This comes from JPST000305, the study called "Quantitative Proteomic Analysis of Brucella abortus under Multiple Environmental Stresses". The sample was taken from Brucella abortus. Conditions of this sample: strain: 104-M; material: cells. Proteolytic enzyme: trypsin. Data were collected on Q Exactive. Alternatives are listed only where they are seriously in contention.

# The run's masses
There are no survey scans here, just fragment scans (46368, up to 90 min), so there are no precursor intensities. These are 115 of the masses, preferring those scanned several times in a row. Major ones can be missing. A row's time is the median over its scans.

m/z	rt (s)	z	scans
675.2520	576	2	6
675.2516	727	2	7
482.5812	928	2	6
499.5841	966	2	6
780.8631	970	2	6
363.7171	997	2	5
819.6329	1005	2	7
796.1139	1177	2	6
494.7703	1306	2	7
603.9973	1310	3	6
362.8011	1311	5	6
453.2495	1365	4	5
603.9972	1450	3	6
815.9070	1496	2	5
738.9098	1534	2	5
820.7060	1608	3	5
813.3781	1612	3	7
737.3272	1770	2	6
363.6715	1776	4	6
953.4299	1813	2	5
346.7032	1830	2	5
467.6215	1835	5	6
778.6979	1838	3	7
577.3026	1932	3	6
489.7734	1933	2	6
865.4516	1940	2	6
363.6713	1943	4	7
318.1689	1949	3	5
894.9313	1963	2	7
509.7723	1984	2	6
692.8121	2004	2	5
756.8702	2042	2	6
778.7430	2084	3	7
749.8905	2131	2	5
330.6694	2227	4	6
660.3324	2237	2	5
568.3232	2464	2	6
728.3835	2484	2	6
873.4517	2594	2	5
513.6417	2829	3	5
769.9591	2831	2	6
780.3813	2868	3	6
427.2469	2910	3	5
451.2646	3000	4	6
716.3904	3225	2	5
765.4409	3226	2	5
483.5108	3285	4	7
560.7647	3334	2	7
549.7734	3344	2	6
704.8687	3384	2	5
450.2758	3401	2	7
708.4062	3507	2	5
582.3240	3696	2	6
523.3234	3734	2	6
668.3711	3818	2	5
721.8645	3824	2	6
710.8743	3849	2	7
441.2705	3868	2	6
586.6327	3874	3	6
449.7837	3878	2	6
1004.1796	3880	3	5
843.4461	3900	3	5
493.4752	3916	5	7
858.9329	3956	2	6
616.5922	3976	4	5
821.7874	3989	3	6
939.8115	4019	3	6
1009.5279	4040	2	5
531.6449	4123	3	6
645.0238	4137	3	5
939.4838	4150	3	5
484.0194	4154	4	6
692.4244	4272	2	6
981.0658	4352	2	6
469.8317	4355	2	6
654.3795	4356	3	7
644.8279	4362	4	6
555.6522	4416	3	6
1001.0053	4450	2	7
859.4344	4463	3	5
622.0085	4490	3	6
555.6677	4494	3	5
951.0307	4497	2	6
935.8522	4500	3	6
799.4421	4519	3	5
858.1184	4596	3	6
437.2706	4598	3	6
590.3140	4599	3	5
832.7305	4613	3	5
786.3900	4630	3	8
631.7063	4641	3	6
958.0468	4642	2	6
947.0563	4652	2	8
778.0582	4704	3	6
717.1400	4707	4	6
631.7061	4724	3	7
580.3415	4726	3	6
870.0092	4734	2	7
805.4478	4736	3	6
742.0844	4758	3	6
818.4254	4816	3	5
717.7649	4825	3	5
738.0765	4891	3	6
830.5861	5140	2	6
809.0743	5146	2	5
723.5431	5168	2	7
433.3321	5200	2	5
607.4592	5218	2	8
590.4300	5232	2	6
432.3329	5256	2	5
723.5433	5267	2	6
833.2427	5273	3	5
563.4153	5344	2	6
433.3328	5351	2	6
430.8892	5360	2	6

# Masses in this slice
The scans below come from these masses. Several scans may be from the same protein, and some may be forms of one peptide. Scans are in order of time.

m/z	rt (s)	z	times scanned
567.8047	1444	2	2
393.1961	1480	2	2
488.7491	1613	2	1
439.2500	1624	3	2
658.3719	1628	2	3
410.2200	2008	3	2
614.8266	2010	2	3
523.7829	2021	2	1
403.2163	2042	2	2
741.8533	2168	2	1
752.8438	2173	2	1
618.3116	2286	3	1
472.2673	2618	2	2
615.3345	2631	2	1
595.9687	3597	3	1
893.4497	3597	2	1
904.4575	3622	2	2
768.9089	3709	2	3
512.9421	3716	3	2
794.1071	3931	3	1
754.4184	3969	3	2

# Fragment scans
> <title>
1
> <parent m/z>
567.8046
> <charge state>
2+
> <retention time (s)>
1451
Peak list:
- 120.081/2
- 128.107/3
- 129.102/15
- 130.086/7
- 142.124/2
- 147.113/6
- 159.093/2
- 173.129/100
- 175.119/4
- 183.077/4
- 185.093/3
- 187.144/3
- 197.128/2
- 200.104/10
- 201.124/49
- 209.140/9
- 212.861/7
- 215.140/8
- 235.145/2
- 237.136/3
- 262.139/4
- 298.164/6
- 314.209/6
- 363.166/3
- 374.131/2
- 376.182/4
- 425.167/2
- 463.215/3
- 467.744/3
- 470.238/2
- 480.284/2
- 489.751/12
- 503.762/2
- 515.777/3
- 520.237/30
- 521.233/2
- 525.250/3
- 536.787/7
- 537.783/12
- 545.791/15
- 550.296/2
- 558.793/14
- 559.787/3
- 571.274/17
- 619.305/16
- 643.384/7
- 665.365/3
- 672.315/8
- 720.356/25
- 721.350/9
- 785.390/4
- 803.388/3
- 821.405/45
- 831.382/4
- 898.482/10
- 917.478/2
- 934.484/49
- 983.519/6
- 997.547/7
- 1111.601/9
Interpreted peaks: 147.113 is y1 +K, 262.139 is y2 +D, 376.182 is y3 +N, 463.215 is y4 +S, 520.237 is y5 +G, 619.305 is y6 +V, 720.356 is y7 +T, 821.405 is y8 +T, 934.484 is y9 +I, 467.744 is y9^2, 201.124 is b2 +TV, 314.209 is b3 +I, 129.102 is y1-H2O, 130.086 is y1-NH3, 803.388 is y8-H2O, 173.129 is a2, 558.793 is parent-H2O^2, 187.144 is int(IT-CO), 197.128 is int(IT-H2O), 215.140 is int(IT), 374.131 is int(GSND)
Proposed sequence: TVITTVGSNDK, 0.99
From: Alcohol dehydrogenase, zinc-containing (BruAb1_0864, Q57DQ4)

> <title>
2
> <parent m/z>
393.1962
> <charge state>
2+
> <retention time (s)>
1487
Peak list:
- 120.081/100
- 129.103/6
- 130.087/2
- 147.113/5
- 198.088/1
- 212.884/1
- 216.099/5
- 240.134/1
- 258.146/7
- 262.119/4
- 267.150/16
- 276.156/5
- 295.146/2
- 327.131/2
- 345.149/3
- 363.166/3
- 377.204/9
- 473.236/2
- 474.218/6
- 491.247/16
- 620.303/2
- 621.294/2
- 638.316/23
Interpreted peaks: nothing assigned
Proposed sequence: none found

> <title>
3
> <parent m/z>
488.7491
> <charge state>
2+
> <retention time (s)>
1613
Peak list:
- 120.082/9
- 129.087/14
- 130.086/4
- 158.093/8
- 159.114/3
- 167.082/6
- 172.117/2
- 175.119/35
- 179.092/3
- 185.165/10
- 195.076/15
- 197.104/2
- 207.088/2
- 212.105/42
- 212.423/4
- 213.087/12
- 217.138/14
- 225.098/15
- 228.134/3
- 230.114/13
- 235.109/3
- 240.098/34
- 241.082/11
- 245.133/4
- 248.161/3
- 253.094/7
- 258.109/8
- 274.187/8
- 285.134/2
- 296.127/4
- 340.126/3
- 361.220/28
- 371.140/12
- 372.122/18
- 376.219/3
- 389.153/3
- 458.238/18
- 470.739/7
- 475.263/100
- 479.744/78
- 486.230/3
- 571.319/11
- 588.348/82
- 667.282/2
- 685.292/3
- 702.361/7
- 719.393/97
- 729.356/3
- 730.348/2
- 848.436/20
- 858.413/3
Interpreted peaks: 175.119 is y1 +R, 274.187 is y2 +V, 361.220 is y3 +S, 475.263 is y4 +N, 588.348 is y5 +L, 719.393 is y6 +M, 848.436 is y7 +E, 258.109 is b2 +QE, 389.153 is b3 +M, 158.093 is y1-NH3, 458.238 is y4-NH3, 571.319 is y5-NH3, 702.361 is y6-NH3, 240.098 is b2-H2O, 241.082 is b2-NH3, 371.140 is b3-H2O, 372.122 is b3-NH3, 685.292 is b6-H2O, 230.114 is a2, 479.744 is parent-H2O^2, 217.138 is int(ML-CO), 228.134 is int(LN), 245.133 is int(ML)
Proposed sequence: QEMLNSVR, 0.99
From: Sec translocon accessory complex subunit YajC (yajC, P0C120)

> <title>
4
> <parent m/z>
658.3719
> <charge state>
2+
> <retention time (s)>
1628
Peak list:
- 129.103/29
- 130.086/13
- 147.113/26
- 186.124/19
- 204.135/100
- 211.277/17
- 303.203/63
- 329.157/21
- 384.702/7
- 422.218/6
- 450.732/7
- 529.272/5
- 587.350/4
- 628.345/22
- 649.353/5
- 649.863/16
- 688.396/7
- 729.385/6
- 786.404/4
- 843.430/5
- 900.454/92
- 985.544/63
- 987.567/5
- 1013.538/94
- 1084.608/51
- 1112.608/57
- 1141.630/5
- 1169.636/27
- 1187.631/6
Interpreted peaks: 147.113 is y1 +K, 204.135 is y2 +G, 303.203 is y3 +V, 587.350 is y7, 688.396 is y8 +T, 329.157 is b3 +RGD, 529.272 is b5 +TV, 628.345 is b6 +V, 729.385 is b7 +T, 786.404 is b8 +G, 843.430 is b9 +G, 422.218 is b9^2, 900.454 is b10 +G, 450.732 is b10^2, 1013.538 is b11 +I, 1112.608 is b12 +V, 1169.636 is b13 +G, 129.103 is y1-H2O, 130.086 is y1-NH3, 186.124 is y2-H2O, 1084.608 is y12-H2O, 1141.630 is y13-H2O, 384.702 is b8-H2O^2, 985.544 is a11, 649.863 is parent-NH3^2
Proposed sequence: RGDTVVTGGGIVGK, 0.99
From: Sec translocon accessory complex subunit YajC (yajC, P0C120)

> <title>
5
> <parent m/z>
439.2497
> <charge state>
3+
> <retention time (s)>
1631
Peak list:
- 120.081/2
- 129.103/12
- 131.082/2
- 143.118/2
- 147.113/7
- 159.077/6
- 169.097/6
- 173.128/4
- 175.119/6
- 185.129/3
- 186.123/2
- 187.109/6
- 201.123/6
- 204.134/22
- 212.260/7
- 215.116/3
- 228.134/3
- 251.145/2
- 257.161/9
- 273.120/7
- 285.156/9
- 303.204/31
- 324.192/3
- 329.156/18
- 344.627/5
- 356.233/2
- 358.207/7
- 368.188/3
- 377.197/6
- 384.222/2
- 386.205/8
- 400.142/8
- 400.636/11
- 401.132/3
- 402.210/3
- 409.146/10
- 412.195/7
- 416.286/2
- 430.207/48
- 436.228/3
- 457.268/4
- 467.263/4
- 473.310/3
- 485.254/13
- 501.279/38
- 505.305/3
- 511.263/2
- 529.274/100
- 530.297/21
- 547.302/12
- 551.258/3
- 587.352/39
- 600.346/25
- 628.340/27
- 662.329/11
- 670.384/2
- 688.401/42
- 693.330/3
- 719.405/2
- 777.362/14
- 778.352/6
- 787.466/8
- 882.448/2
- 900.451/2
The same neutral mass as scan 4, at another charge and at about the same time. Recurring here: that scan's b5, b6, b10, y1, y2, y3, y7 and y8.
Interpreted peaks: 147.113 is y1 +K, 204.134 is y2 +G, 303.204 is y3 +V, 416.286 is y4 +I, 473.310 is y5 +G, 587.352 is y7 +GG, 688.401 is y8 +T, 787.466 is y9 +V, 329.156 is b3 +RGD, 430.207 is b4 +T, 529.274 is b5 +V, 628.340 is b6 +V, 900.451 is b10, 129.103 is y1-H2O, 186.123 is y2-H2O, 187.109 is y2-NH3, 670.384 is y8-H2O, 412.195 is b4-H2O, 511.263 is b5-H2O, 882.448 is b10-H2O, 402.210 is a4, 501.279 is a5, 600.346 is a6, 131.082 is int(TG-CO), 159.077 is int(TG), 173.128 is int(TV-CO), 201.123 is int(TV), 228.134 is int(GGI), 273.120 is int(TGGG), 285.156 is int(GGGI)
Proposed sequence: RGDTVVTGGGIVGK, 0.99
From: Sec translocon accessory complex subunit YajC (yajC, P0C120)

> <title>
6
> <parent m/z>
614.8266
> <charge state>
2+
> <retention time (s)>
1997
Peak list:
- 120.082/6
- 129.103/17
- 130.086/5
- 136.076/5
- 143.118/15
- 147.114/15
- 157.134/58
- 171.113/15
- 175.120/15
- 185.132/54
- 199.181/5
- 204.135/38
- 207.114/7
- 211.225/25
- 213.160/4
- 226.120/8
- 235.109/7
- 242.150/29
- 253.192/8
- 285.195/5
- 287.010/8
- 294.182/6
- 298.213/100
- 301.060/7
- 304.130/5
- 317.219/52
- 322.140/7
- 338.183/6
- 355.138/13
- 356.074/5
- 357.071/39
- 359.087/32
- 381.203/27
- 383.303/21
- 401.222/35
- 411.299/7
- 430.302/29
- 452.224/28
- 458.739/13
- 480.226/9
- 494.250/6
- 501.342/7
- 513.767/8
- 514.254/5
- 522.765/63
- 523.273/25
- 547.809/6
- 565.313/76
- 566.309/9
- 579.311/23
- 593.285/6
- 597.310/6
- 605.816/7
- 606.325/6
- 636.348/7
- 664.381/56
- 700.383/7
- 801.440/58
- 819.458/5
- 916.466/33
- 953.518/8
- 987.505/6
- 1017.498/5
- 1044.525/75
Interpreted peaks: 175.120 is y1 +R, 338.183 is y2 +Y, 452.224 is y3 +N, 565.313 is y4 +I, 664.381 is y5 +V, 801.440 is y6 +H, 401.222 is y6^2, 916.466 is y7 +D, 458.739 is y7^2, 987.505 is y8 +A, 494.250 is y8^2, 1044.525 is y9 +G, 522.765 is y9^2, 579.311 is y10^2 +L, 185.132 is b2 +AL, 242.150 is b3 +G, 513.767 is y9-H2O^2, 514.254 is y9-NH3^2, 157.134 is a2, 605.816 is parent-H2O^2, 143.118 is int(LG-CO), 171.113 is int(LG), 213.160 is int(VI), 136.076 is imm. Y
Proposed sequence: ALGADHVINYR, 0.99
From: Alcohol dehydrogenase, zinc-containing (BruAb1_0864, Q57DQ4)

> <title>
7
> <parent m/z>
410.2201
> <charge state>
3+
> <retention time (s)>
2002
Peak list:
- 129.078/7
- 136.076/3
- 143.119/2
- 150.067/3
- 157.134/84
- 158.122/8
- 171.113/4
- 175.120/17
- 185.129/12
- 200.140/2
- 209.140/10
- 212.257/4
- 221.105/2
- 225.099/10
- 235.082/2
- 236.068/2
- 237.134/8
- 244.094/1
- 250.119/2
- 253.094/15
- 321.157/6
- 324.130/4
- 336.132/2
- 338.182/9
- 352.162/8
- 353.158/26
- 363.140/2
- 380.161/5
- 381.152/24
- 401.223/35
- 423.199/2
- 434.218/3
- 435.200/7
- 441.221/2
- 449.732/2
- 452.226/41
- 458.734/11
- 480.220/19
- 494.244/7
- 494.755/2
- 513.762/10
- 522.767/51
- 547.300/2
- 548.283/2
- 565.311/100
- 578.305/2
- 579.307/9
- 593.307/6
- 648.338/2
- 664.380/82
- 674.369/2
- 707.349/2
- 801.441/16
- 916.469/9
Same neutral mass as scan 6, at another charge and at about the same time. Shared peaks include that scan's y4, y5, y6, y6^2, y7, y7^2, y9^2 and y10^2.
Interpreted peaks: 175.120 is y1 +R, 338.182 is y2 +Y, 452.226 is y3 +N, 565.311 is y4 +I, 664.380 is y5 +V, 801.441 is y6 +H, 401.223 is y6^2, 916.469 is y7 +D, 458.734 is y7^2, 522.767 is y9^2 +GA, 579.307 is y10^2 +L, 185.129 is b2 +AL, 321.157 is y2-NH3, 434.218 is y3-H2O, 435.200 is y3-NH3, 547.300 is y4-H2O, 548.283 is y4-NH3, 449.732 is y7-H2O^2, 513.762 is y9-H2O^2, 157.134 is a2, 143.119 is int(LG-CO), 171.113 is int(LG), 209.140 is int(HV-CO), 225.099 is int(DH-CO), 237.134 is int(HV), 244.094 is int(GAD), 253.094 is int(DH), 324.130 is int(ADH), 352.162 is int(DHV), 381.152 is int(GADH), 423.199 is int(ADHV), 136.076 is imm. Y
Proposed sequence: ALGADHVINYR, 0.99
From: Alcohol dehydrogenase, zinc-containing (BruAb1_0864, Q57DQ4)

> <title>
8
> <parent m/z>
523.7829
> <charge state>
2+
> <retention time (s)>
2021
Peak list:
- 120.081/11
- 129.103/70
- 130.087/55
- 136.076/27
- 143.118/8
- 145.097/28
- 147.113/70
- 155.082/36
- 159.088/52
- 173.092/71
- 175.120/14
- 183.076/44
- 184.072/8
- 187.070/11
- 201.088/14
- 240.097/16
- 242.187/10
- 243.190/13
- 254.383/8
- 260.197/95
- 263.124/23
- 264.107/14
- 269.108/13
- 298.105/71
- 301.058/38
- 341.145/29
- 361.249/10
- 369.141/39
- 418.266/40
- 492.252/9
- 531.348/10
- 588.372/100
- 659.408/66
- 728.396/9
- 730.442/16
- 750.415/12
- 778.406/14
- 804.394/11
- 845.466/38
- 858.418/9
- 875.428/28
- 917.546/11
Interpreted peaks: 147.113 is y1 +K, 260.197 is y2 +L, 361.249 is y3 +T, 418.266 is y4 +G, 531.348 is y5 +L, 588.372 is y6 +G, 659.408 is y7 +A, 730.442 is y8 +A, 845.466 is y9 +D, 201.088 is b2 +EA, 129.103 is y1-H2O, 130.087 is y1-NH3, 242.187 is y2-H2O, 183.076 is b2-H2O, 298.105 is b3-H2O, 369.141 is b4-H2O, 173.092 is a2, 187.070 is int(AD)
Proposed sequence: EADAAGLGTLK selected as M+1, 0.99
From: Uncharacterized protein (BruAb1_1909, Q57AW5)

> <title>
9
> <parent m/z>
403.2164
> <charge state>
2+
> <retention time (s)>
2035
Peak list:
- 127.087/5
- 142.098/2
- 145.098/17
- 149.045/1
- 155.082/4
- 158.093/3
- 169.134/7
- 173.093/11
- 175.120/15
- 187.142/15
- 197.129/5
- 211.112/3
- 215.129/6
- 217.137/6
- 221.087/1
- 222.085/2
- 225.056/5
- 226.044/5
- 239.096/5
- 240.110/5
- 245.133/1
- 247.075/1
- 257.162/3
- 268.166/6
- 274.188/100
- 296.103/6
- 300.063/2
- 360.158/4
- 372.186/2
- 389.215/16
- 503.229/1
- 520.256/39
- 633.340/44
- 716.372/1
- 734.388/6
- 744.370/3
Interpreted peaks: 175.120 is y1 +R, 274.188 is y2 +V, 389.215 is y3 +D, 520.256 is y4 +M, 633.340 is y5 +L, 734.388 is y6 +T, 173.093 is b2 +AT, 158.093 is y1-NH3, 257.162 is y2-NH3, 372.186 is y3-NH3, 503.229 is y4-NH3, 716.372 is y6-H2O, 155.082 is b2-H2O, 268.166 is b3-H2O, 145.098 is a2, 217.137 is int(LM-CO), 245.133 is int(LM), 247.075 is int(MD), 360.158 is int(LMD)
Proposed sequence: ATLMDVR, 0.99
From: Sec translocon accessory complex subunit YajC (yajC, P0C120)

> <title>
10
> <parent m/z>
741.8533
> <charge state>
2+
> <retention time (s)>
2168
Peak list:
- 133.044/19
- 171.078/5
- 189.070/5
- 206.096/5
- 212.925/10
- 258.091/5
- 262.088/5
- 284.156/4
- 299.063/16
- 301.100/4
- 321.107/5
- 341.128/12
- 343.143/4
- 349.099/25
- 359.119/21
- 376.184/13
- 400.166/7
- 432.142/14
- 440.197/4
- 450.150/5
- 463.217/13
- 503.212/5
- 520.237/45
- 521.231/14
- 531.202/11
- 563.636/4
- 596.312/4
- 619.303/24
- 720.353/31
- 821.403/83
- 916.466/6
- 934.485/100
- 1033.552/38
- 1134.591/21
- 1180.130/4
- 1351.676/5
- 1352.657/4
Compared with scan 1, the neutral mass is about 348.10 Da heavier. The peaks in common include scan 1's y3, y4, y5, y6, y7, y8 and y9.
Interpreted peaks: 376.184 is y3 +NDK, 463.217 is y4 +S, 520.237 is y5 +G, 619.303 is y6 +V, 720.353 is y7 +T, 821.403 is y8 +T, 934.485 is y9 +I, 1033.552 is y10 +V, 1134.591 is y11 +T, 1351.676 is y13 +GC[Carbamidomethyl], 189.070 is b2 +MG, 349.099 is b3 +C[Carbamidomethyl], 450.150 is b4 +T, 503.212 is y5-NH3, 916.466 is y9-H2O, 432.142 is b4-H2O, 531.202 is b5-H2O, 321.107 is a3, 262.088 is int(C[Carbamidomethyl]T), 133.044 is imm. C(cam)
Proposed sequence: MGC[Carbamidomethyl]TVITTVGSNDK, 0.99
From: Alcohol dehydrogenase, zinc-containing (BruAb1_0864, Q57DQ4)

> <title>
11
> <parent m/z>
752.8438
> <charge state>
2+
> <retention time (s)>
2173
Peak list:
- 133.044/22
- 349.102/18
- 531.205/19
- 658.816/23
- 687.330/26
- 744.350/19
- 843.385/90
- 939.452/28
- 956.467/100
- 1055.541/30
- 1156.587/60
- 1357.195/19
Interpreted peaks: 843.385 is y8, 956.467 is y9 +I, 1055.541 is y10 +V, 1156.587 is y11 +T, 658.816 is y12^2 +C[Carbamidomethyl], 687.330 is y13^2 +G, 349.102 is b3 +MGC[Carbamidomethyl], 939.452 is y9-NH3, 531.205 is b5-H2O, 133.044 is imm. C(cam)
Proposed sequence: MGC[Carbamidomethyl]TVITTVGSNDK plus a sodium ion in place of a proton (+21.982 Da), site not determined, 0.40
From: Alcohol dehydrogenase, zinc-containing (BruAb1_0864, Q57DQ4), if the peptide is right

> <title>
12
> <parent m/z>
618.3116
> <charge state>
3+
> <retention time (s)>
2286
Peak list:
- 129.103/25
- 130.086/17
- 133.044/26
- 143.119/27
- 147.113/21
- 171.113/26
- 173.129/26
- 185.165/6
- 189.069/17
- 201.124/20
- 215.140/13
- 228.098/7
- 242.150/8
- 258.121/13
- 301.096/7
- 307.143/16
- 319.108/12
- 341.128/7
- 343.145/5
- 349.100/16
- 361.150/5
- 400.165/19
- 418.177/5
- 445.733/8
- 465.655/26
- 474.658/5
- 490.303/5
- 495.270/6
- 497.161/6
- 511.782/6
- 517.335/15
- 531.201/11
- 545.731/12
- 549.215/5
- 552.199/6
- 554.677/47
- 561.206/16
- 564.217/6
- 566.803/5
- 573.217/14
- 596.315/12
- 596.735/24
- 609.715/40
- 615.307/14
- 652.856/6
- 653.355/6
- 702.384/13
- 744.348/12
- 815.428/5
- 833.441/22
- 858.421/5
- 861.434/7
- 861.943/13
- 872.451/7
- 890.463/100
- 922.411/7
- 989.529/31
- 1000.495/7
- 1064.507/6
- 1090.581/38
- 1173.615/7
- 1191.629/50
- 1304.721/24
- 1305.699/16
Compared with scan 10, the neutral mass is about 370.22 Da heavier. Recurring here: that scan's b2 and b3. Moved by the same mass: that scan's y4 to 833.441 (y7 here), y5 to 890.463 (y8 here), y6 to 989.529 (y9 here), y7 to 1090.581 (y10 here), y8 to 1191.629 (y11 here).
Interpreted peaks: 147.113 is y1 +K, 517.335 is y4 +KIE, 833.441 is y7 +SND, 890.463 is y8 +G, 445.733 is y8^2, 989.529 is y9 +V, 495.270 is y9^2, 1090.581 is y10 +T, 1191.629 is y11 +T, 596.315 is y11^2, 1304.721 is y12 +I, 652.856 is y12^2, 702.384 is y13^2 +V, 861.434 is y16^2 +GC[Carbamidomethyl]T, 189.069 is b2 +MG, 349.100 is b3 +C[Carbamidomethyl], 549.215 is b5 +TV, 129.103 is y1-H2O, 130.086 is y1-NH3, 815.428 is y7-H2O, 872.451 is y8-H2O, 1173.615 is y11-H2O, 531.201 is b5-H2O, 173.129 is int(TV-CO), 201.124 is int(TV), 215.140 is int(IT), 301.096 is int(GC[Carbamidomethyl]T-H2O), 319.108 is int(GC[Carbamidomethyl]T), 418.177 is int(GC[Carbamidomethyl]TV), 133.044 is imm. C(cam), 653.355 is y12^2 isotope, 861.943 is y16^2 isotope
Proposed sequence: MGC[Carbamidomethyl]TVITTVGSNDKIEK, 0.99
From: Alcohol dehydrogenase, zinc-containing (BruAb1_0864, Q57DQ4)

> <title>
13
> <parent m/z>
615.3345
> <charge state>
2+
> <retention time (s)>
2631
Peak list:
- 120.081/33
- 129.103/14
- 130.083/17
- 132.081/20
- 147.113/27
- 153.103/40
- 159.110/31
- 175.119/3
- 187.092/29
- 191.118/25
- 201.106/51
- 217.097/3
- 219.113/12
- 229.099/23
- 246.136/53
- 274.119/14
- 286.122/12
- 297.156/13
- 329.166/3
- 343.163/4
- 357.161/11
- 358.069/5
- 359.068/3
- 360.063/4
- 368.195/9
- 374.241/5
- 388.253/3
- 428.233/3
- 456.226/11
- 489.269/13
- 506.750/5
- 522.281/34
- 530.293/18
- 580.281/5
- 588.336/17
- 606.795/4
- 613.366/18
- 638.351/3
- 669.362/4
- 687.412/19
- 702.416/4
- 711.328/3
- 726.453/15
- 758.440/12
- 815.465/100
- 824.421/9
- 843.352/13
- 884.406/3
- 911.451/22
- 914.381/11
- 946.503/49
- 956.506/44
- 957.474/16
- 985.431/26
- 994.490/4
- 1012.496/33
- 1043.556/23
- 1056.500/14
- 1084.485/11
Interpreted peaks: 147.113 is y1 +K, 374.241 is y3 +QV, 489.269 is y4 +D, 588.336 is y5 +V, 758.440 is y7 +AV, 815.465 is y8 +G, 946.503 is y9 +M, 1043.556 is y10 +P, 522.281 is y10^2, 129.103 is y1-H2O, 159.110 is a2, 286.122 is int(PMG), 343.163 is int(VDQ), 357.161 is int(PMGA), 456.226 is int(PMGAV)
Proposed sequence: SVPMGAVVDQVK, 0.99
From: Uncharacterized protein (BruAb1_1909, Q57AW5)

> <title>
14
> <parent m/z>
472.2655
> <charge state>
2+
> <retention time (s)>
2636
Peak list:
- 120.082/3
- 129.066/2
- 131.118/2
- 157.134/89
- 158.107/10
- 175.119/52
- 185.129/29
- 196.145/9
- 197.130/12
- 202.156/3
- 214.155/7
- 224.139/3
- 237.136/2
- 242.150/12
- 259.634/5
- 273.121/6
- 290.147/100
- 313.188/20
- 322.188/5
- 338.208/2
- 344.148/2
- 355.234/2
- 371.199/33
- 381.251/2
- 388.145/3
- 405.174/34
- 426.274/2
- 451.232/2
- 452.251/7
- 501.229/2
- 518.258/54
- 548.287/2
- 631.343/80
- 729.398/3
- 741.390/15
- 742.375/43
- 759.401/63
Interpreted peaks: 175.119 is y1 +R, 290.147 is y2 +D, 405.174 is y3 +D, 518.258 is y4 +L, 259.634 is y4^2, 631.343 is y5 +L, 759.401 is y6 +Q, 185.129 is b2 +AL, 313.188 is b3 +Q, 426.274 is b4 +L, 273.121 is y2-NH3, 388.145 is y3-NH3, 501.229 is y4-NH3, 741.390 is y6-H2O, 742.375 is y6-NH3, 371.199 is y6-H2O^2, 157.134 is a2, 214.155 is int(LQ-CO), 242.150 is int(LQ), 344.148 is int(LDD), 355.234 is int(LQL)
Proposed sequence: ALQLLDDR, 0.99
From: Alcohol dehydrogenase, zinc-containing (BruAb1_0864, Q57DQ4)

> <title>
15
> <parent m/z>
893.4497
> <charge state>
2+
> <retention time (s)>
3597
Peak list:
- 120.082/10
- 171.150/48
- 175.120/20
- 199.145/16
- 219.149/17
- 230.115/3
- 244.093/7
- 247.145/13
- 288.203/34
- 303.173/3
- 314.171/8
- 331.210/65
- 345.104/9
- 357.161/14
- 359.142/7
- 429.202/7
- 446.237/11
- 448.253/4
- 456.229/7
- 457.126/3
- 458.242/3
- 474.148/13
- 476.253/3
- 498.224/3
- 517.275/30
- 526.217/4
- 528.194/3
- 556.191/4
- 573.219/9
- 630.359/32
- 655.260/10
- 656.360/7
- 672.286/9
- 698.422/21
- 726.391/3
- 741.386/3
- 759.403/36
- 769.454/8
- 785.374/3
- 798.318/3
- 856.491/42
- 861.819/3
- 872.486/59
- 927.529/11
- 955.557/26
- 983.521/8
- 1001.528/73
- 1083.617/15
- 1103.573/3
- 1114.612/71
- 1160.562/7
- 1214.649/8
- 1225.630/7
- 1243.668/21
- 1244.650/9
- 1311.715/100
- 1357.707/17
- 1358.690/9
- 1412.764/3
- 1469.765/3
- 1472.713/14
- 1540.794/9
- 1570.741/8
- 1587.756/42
Interpreted peaks: 175.120 is y1 +R, 331.210 is y3 +GV, 446.237 is y4 +D, 517.275 is y5 +A, 630.359 is y6 +I, 759.403 is y7 +E, 872.486 is y8 +L, 1001.528 is y9 +E, 1114.612 is y10 +L, 1243.668 is y11 +E, 1357.707 is y12 +N, 1472.713 is y13 +D, 1587.756 is y14 +D, 199.145 is b2 +VV, 314.171 is b3 +D, 429.202 is b4 +D, 672.286 is b6 +NE, 785.374 is b7 +L, 741.386 is y7-H2O, 983.521 is y9-H2O, 1570.741 is y14-NH3, 526.217 is b5-NH3, 655.260 is b6-NH3, 171.150 is a2, 244.093 is int(NE), 345.104 is int(DDN), 474.148 is int(DDNE)
Proposed sequence: VVDDNELELEIADGVR, 0.99
From: Sec translocon accessory complex subunit YajC (yajC, P0C120)
Probably co-isolated: FVAGTPMQVSAPVVDLR/2 at m/z 893.98, with 247.145 is b2, 288.203 is y2, 476.253 is b5, 698.422 is y6, 769.454 is y7, 856.491 is y8, 955.557 is y9, 1083.617 is y10, 1311.715 is y12, 1412.764 is y13

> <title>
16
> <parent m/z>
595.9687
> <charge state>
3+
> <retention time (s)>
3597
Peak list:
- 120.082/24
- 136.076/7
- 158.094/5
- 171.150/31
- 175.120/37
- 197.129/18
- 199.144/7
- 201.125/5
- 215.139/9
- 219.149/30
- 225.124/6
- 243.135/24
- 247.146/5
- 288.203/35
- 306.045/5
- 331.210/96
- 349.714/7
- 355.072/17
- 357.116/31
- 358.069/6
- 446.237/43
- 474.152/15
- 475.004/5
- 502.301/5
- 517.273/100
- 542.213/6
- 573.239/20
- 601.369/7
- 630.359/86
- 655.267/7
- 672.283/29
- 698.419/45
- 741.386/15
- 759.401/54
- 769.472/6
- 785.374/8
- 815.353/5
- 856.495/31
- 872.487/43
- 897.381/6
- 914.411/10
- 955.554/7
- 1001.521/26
The same neutral mass as scan 15, in a different charge state and at about the same time. The peaks in common include that scan's y1, y3, y4, y5, y6, y7, y8 and y9.
Interpreted peaks: 175.120 is y1 +R, 331.210 is y3 +GV, 446.237 is y4 +D, 517.273 is y5 +A, 630.359 is y6 +I, 759.401 is y7 +E, 872.487 is y8 +L, 1001.521 is y9 +E, 199.144 is b2 +VV, 672.283 is b6, 785.374 is b7 +L, 914.411 is b8 +E, 158.094 is y1-NH3, 741.386 is y7-H2O, 897.381 is b8-NH3, 171.150 is a2, 215.139 is int(EL-CO), 225.124 is int(EL-H2O), 243.135 is int(EL)
Proposed sequence: VVDDNELELEIADGVR, 0.99
From: Sec translocon accessory complex subunit YajC (yajC, P0C120)

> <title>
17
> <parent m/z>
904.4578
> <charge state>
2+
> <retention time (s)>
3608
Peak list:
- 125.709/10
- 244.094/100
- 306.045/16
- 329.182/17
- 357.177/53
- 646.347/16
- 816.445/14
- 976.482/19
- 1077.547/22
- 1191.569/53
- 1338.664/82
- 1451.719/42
Interpreted peaks: 646.347 is y6, 816.445 is y8 +AV, 976.482 is y9 +C[Carbamidomethyl], 1077.547 is y10 +T, 1191.569 is y11 +N, 1338.664 is y12 +F, 1451.719 is y13 +I, 244.094 is b3 +DGA, 357.177 is b4 +I, 329.182 is a4
Proposed sequence: DGAIIFNTC[Carbamidomethyl]AVTAEAVR, 0.99
From: Uncharacterized protein (BruAb1_1909, Q57AW5)

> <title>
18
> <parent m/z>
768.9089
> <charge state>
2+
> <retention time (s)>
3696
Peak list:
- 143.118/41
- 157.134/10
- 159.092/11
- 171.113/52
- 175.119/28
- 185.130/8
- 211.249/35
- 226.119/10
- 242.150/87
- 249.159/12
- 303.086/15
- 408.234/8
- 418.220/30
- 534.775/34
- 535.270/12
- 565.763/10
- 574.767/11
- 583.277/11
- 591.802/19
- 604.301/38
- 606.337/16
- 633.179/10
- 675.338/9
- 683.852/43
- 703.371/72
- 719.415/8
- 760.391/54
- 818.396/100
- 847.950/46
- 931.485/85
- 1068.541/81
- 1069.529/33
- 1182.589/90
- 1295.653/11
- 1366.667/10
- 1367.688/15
Interpreted peaks: 175.119 is y1 +R, 418.220 is y3 +GW, 604.301 is y4 +W, 703.371 is y5 +V, 818.396 is y6 +D, 931.485 is y7 +I, 1068.541 is y8 +H, 534.775 is y8^2, 1182.589 is y9 +N, 591.802 is y9^2, 1295.653 is y10 +L, 683.852 is y11^2 +A, 171.113 is b2 +AV, 242.150 is b3 +A, 606.337 is b6 +LNH, 719.415 is b7 +I, 583.277 is y9-NH3^2, 675.338 is y11-NH3^2, 143.118 is a2, 760.391 is parent-NH3^2, 157.134 is int(AL-CO), 185.130 is int(AL), 159.092 is imm. W
Proposed sequence: AVALNHIDVWGWR, 0.99
From: Alcohol dehydrogenase, zinc-containing (BruAb1_0864, Q57DQ4)

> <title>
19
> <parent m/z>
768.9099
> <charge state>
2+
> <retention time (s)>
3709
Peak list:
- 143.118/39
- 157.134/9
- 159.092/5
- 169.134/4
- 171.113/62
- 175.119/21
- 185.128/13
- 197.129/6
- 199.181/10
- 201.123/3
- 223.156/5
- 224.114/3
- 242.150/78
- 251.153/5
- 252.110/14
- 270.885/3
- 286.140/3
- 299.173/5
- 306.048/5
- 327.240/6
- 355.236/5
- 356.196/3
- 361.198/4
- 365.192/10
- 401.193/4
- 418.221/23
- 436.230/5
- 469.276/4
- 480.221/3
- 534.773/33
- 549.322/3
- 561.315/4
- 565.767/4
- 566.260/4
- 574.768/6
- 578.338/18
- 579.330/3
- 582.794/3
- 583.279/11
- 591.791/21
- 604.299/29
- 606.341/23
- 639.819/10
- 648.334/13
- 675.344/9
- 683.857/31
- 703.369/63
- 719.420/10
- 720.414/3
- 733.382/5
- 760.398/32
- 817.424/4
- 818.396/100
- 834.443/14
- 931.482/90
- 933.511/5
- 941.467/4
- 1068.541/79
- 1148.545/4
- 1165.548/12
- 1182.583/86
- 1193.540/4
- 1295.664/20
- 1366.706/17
Same precursor as scan 18 and at about the same time. The peaks in common include that scan's y6, y7, y8, y8^2, y9, y9^2, y10 and y11^2.
Interpreted peaks: 175.119 is y1 +R, 361.198 is y2 +W, 418.221 is y3 +G, 604.299 is y4 +W, 703.369 is y5 +V, 818.396 is y6 +D, 931.482 is y7 +I, 1068.541 is y8 +H, 534.773 is y8^2, 1182.583 is y9 +N, 591.791 is y9^2, 1295.664 is y10 +L, 648.334 is y10^2, 1366.706 is y11 +A, 683.857 is y11^2, 733.382 is y12^2 +V, 171.113 is b2 +AV, 242.150 is b3 +A, 355.236 is b4 +L, 469.276 is b5 +N, 606.341 is b6 +H, 719.420 is b7 +I, 834.443 is b8 +D, 933.511 is b9 +V, 401.193 is y3-NH3, 1165.548 is y9-NH3, 582.794 is y9-H2O^2, 583.279 is y9-NH3^2, 639.819 is y10-NH3^2, 675.344 is y11-NH3^2, 817.424 is b8-NH3, 143.118 is a2, 327.240 is a4, 578.338 is a6, 760.398 is parent-NH3^2, 157.134 is int(AL-CO), 185.128 is int(AL), 223.156 is int(HI-CO), 224.114 is int(NH-CO), 251.153 is int(HI), 252.110 is int(NH), 299.173 is int(ALN), 365.192 is int(LNH), 436.230 is int(ALNH), 480.221 is int(NHID), 159.092 is imm. W
Proposed sequence: AVALNHIDVWGWR, 0.99
From: Alcohol dehydrogenase, zinc-containing (BruAb1_0864, Q57DQ4)

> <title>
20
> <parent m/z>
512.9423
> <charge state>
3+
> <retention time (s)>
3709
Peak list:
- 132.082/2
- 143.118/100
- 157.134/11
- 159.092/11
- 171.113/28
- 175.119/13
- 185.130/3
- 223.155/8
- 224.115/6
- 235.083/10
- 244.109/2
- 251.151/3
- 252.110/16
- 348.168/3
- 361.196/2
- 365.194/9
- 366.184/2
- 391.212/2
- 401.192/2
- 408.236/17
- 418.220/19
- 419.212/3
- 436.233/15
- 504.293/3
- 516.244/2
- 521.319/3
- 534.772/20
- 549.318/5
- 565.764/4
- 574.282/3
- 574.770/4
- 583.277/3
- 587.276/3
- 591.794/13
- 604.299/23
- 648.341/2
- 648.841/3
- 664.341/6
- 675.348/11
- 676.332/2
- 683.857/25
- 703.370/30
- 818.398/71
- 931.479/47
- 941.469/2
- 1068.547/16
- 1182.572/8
Same neutral mass as scan 19, at another charge and at about the same time. The peaks in common include that scan's y6, y7, y8, y8^2, y9, y9^2, y10^2 and y11^2.
Interpreted peaks: 175.119 is y1 +R, 361.196 is y2 +W, 418.220 is y3 +G, 604.299 is y4 +W, 703.370 is y5 +V, 818.398 is y6 +D, 931.479 is y7 +I, 1068.547 is y8 +H, 534.772 is y8^2, 1182.572 is y9 +N, 591.794 is y9^2, 648.341 is y10^2 +L, 683.857 is y11^2 +A, 171.113 is b2 +AV, 401.192 is y3-NH3, 587.276 is y4-NH3, 583.277 is y9-NH3^2, 675.348 is y11-NH3^2, 143.118 is a2, 157.134 is int(AL-CO), 185.130 is int(AL), 223.155 is int(HI-CO), 224.115 is int(NH-CO), 244.109 is int(WG), 251.151 is int(HI), 252.110 is int(NH), 365.194 is int(LNH), 436.233 is int(ALNH), 159.092 is imm. W, 648.841 is y10^2 isotope
Proposed sequence: AVALNHIDVWGWR, 0.99
From: Alcohol dehydrogenase, zinc-containing (BruAb1_0864, Q57DQ4)

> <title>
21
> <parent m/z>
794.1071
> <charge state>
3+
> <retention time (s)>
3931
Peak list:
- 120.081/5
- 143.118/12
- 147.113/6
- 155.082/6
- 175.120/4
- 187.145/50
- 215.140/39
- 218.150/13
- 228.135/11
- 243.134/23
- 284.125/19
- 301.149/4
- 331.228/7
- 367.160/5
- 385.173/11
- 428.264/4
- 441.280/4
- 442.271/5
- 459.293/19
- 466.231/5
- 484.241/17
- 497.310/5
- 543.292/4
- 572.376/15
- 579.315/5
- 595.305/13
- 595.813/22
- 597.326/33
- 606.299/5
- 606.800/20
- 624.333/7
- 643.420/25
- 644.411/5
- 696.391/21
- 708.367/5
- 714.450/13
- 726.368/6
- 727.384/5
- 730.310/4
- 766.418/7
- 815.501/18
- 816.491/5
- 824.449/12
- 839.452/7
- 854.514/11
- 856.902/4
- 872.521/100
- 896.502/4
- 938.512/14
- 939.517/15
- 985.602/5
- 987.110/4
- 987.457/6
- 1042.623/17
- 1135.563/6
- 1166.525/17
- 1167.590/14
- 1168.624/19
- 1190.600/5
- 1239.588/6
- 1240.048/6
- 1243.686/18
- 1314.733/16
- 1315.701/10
Interpreted peaks: 147.113 is y1 +K, 218.150 is y2 +A, 459.293 is y4 +QL, 572.376 is y5 +I, 643.420 is y6 +A, 714.450 is y7 +A, 815.501 is y8 +T, 872.521 is y9 +G, 985.602 is y10 +I, 1042.623 is y11 +G, 1243.686 is y14 +GGS, 1314.733 is y15 +A, 243.134 is b2 +LE, 726.368 is b7, 839.452 is b8 +L, 938.512 is b9 +V, 441.280 is y4-H2O, 442.271 is y4-NH3, 854.514 is y9-H2O, 708.367 is b7-H2O, 215.140 is a2, 155.082 is int(PG), 228.135 is int(VQ), 284.125 is int(EPG), 301.149 is int(GTAA), 385.173 is int(PGET), 484.241 is int(PGETV), 597.326 is int(PGETVL), 939.517 is b9 isotope
Proposed sequence: LEPGETVLVQAGGSGIGTAAIQLAK, 0.99
From: Alcohol dehydrogenase, zinc-containing (BruAb1_0864, Q57DQ4)

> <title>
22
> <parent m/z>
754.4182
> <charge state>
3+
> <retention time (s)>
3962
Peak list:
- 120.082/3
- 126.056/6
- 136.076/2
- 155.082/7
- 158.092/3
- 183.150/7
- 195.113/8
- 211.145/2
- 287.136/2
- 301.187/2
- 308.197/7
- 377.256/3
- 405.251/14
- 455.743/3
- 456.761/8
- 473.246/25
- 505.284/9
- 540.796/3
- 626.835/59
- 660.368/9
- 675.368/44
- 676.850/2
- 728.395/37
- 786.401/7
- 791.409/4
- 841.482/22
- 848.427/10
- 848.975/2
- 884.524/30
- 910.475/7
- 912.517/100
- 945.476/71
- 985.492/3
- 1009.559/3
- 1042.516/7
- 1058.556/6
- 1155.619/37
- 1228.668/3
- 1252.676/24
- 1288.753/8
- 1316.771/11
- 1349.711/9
Interpreted peaks: 660.368 is y6, 791.409 is y7 +M, 848.427 is y8 +G, 945.476 is y9 +P, 473.246 is y9^2, 1058.556 is y10 +L, 1155.619 is y11 +P, 1252.676 is y12 +P, 626.835 is y12^2, 1349.711 is y13 +P, 675.368 is y13^2, 728.395 is b6, 841.482 is b7 +I, 912.517 is b8 +A, 456.761 is b8^2, 1009.559 is b9 +P, 505.284 is b9^2, 1316.771 is b12 +PPL, 158.092 is y1-NH3, 884.524 is a8, 155.082 is int(PG), 183.150 is int(PL-CO), 195.113 is int(PP), 211.145 is int(PL), 308.197 is int(PPL), 405.251 is int(PPPL)
Proposed sequence: RLEITDIAPPPLPGMGEVTVR, 0.99
From: Alcohol dehydrogenase, zinc-containing (BruAb1_0864, Q57DQ4)
Probably co-isolated: WGVSAAAPVAVAAAGGAAPAAAAEEK/3 at m/z 755.40, with 786.401 is y8, 910.475 is b10, 985.492 is y11, 1042.516 is y12

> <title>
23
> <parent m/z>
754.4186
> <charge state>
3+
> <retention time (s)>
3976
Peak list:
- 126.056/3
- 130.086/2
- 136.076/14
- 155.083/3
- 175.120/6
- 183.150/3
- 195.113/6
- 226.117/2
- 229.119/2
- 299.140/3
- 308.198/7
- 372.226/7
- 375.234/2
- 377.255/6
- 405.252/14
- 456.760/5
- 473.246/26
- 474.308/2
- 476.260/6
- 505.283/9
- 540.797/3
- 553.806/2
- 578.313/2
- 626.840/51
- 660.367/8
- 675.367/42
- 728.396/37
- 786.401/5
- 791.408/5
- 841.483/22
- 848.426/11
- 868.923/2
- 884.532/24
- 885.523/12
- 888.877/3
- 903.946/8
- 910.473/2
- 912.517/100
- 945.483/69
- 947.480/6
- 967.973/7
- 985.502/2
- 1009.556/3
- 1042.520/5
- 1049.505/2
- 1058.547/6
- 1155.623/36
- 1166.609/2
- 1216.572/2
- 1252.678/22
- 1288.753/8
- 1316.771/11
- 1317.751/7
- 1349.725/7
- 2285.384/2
The same precursor as scan 22 and at about the same time. Shared peaks include scan 22's y9, y9^2, y10, y11, y12, y12^2, y13 and y13^2.
Interpreted peaks: 175.120 is y1 +R, 375.234 is y3 +TV, 474.308 is y4 +V, 660.367 is y6 +GE, 791.408 is y7 +M, 848.426 is y8 +G, 945.483 is y9 +P, 473.246 is y9^2, 1058.547 is y10 +L, 1155.623 is y11 +P, 578.313 is y11^2, 1252.678 is y12 +P, 626.840 is y12^2, 1349.725 is y13 +P, 675.367 is y13^2, 728.396 is b6, 841.483 is b7 +I, 912.517 is b8 +A, 456.760 is b8^2, 1009.556 is b9 +P, 505.283 is b9^2, 553.806 is b10^2 +P, 1316.771 is b12 +PL, 155.083 is int(PG), 195.113 is int(PP), 229.119 is int(DI), 308.198 is int(PPL), 405.252 is int(PPPL)
Proposed sequence: RLEITDIAPPPLPGMGEVTVR, 0.99
From: Alcohol dehydrogenase, zinc-containing (BruAb1_0864, Q57DQ4)
Probably co-isolated: WGVSAAAPVAVAAAGGAAPAAAAEEK/3 at m/z 755.40, with 786.401 is y8, 910.473 is b10, 985.502 is y11, 1042.520 is y12

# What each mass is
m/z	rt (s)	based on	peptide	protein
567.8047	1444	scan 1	TVITTVGSNDK	Alcohol dehydrogenase, zinc-containing (Q57DQ4)
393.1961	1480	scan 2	unassigned	-
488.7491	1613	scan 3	QEMLNSVR	yajC
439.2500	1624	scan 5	RGDTVVTGGGIVGK	yajC
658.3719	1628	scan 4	RGDTVVTGGGIVGK	yajC
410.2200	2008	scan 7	ALGADHVINYR	Alcohol dehydrogenase, zinc-containing (Q57DQ4)
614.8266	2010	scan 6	ALGADHVINYR	Alcohol dehydrogenase, zinc-containing (Q57DQ4)
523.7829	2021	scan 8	EADAAGLGTLK selected as M+1	Uncharacterized protein (Q57AW5)
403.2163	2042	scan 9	ATLMDVR	yajC
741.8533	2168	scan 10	MGC[Carbamidomethyl]TVITTVGSNDK	Alcohol dehydrogenase, zinc-containing (Q57DQ4)
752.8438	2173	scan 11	MGC[Carbamidomethyl]TVITTVGSNDK plus a sodium ion in place of a proton (+21.982 Da), site not determined (only a guess)	Alcohol dehydrogenase, zinc-containing (Q57DQ4), if the peptide is right
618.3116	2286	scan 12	MGC[Carbamidomethyl]TVITTVGSNDKIEK	Alcohol dehydrogenase, zinc-containing (Q57DQ4)
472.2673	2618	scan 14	ALQLLDDR	Alcohol dehydrogenase, zinc-containing (Q57DQ4)
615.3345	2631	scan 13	SVPMGAVVDQVK	Uncharacterized protein (Q57AW5)
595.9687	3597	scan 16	VVDDNELELEIADGVR	yajC
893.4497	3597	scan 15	VVDDNELELEIADGVR	yajC
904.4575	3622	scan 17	DGAIIFNTC[Carbamidomethyl]AVTAEAVR	Uncharacterized protein (Q57AW5)
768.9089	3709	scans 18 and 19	AVALNHIDVWGWR	Alcohol dehydrogenase, zinc-containing (Q57DQ4)
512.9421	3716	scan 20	AVALNHIDVWGWR	Alcohol dehydrogenase, zinc-containing (Q57DQ4)
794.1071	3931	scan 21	LEPGETVLVQAGGSGIGTAAIQLAK	Alcohol dehydrogenase, zinc-containing (Q57DQ4)
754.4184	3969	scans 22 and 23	RLEITDIAPPPLPGMGEVTVR	Alcohol dehydrogenase, zinc-containing (Q57DQ4)

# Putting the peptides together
- Scans 1, 6, 7, 10, 12, 14, 18, 19, 20, 21, 22 and 23: 8 peptides of Alcohol dehydrogenase, zinc-containing (BruAb1_0864, Q57DQ4). These scans cover residues 3-31, 34-46, 163-187, 189-205 and 208-218 of its 342 residues. Scan 11 may belong here too.
- Scans 3, 4, 5, 9, 15 and 16: 4 peptides of Sec translocon accessory complex subunit YajC (yajC, P0C120). These scans cover residues 49-70, 74-89 and 95-101 of its 113 residues.
- Scans 8, 13 and 17: 3 peptides of Uncharacterized protein (BruAb1_1909, Q57AW5). These scans cover residues 23-50 and 168-179 of its 427 residues.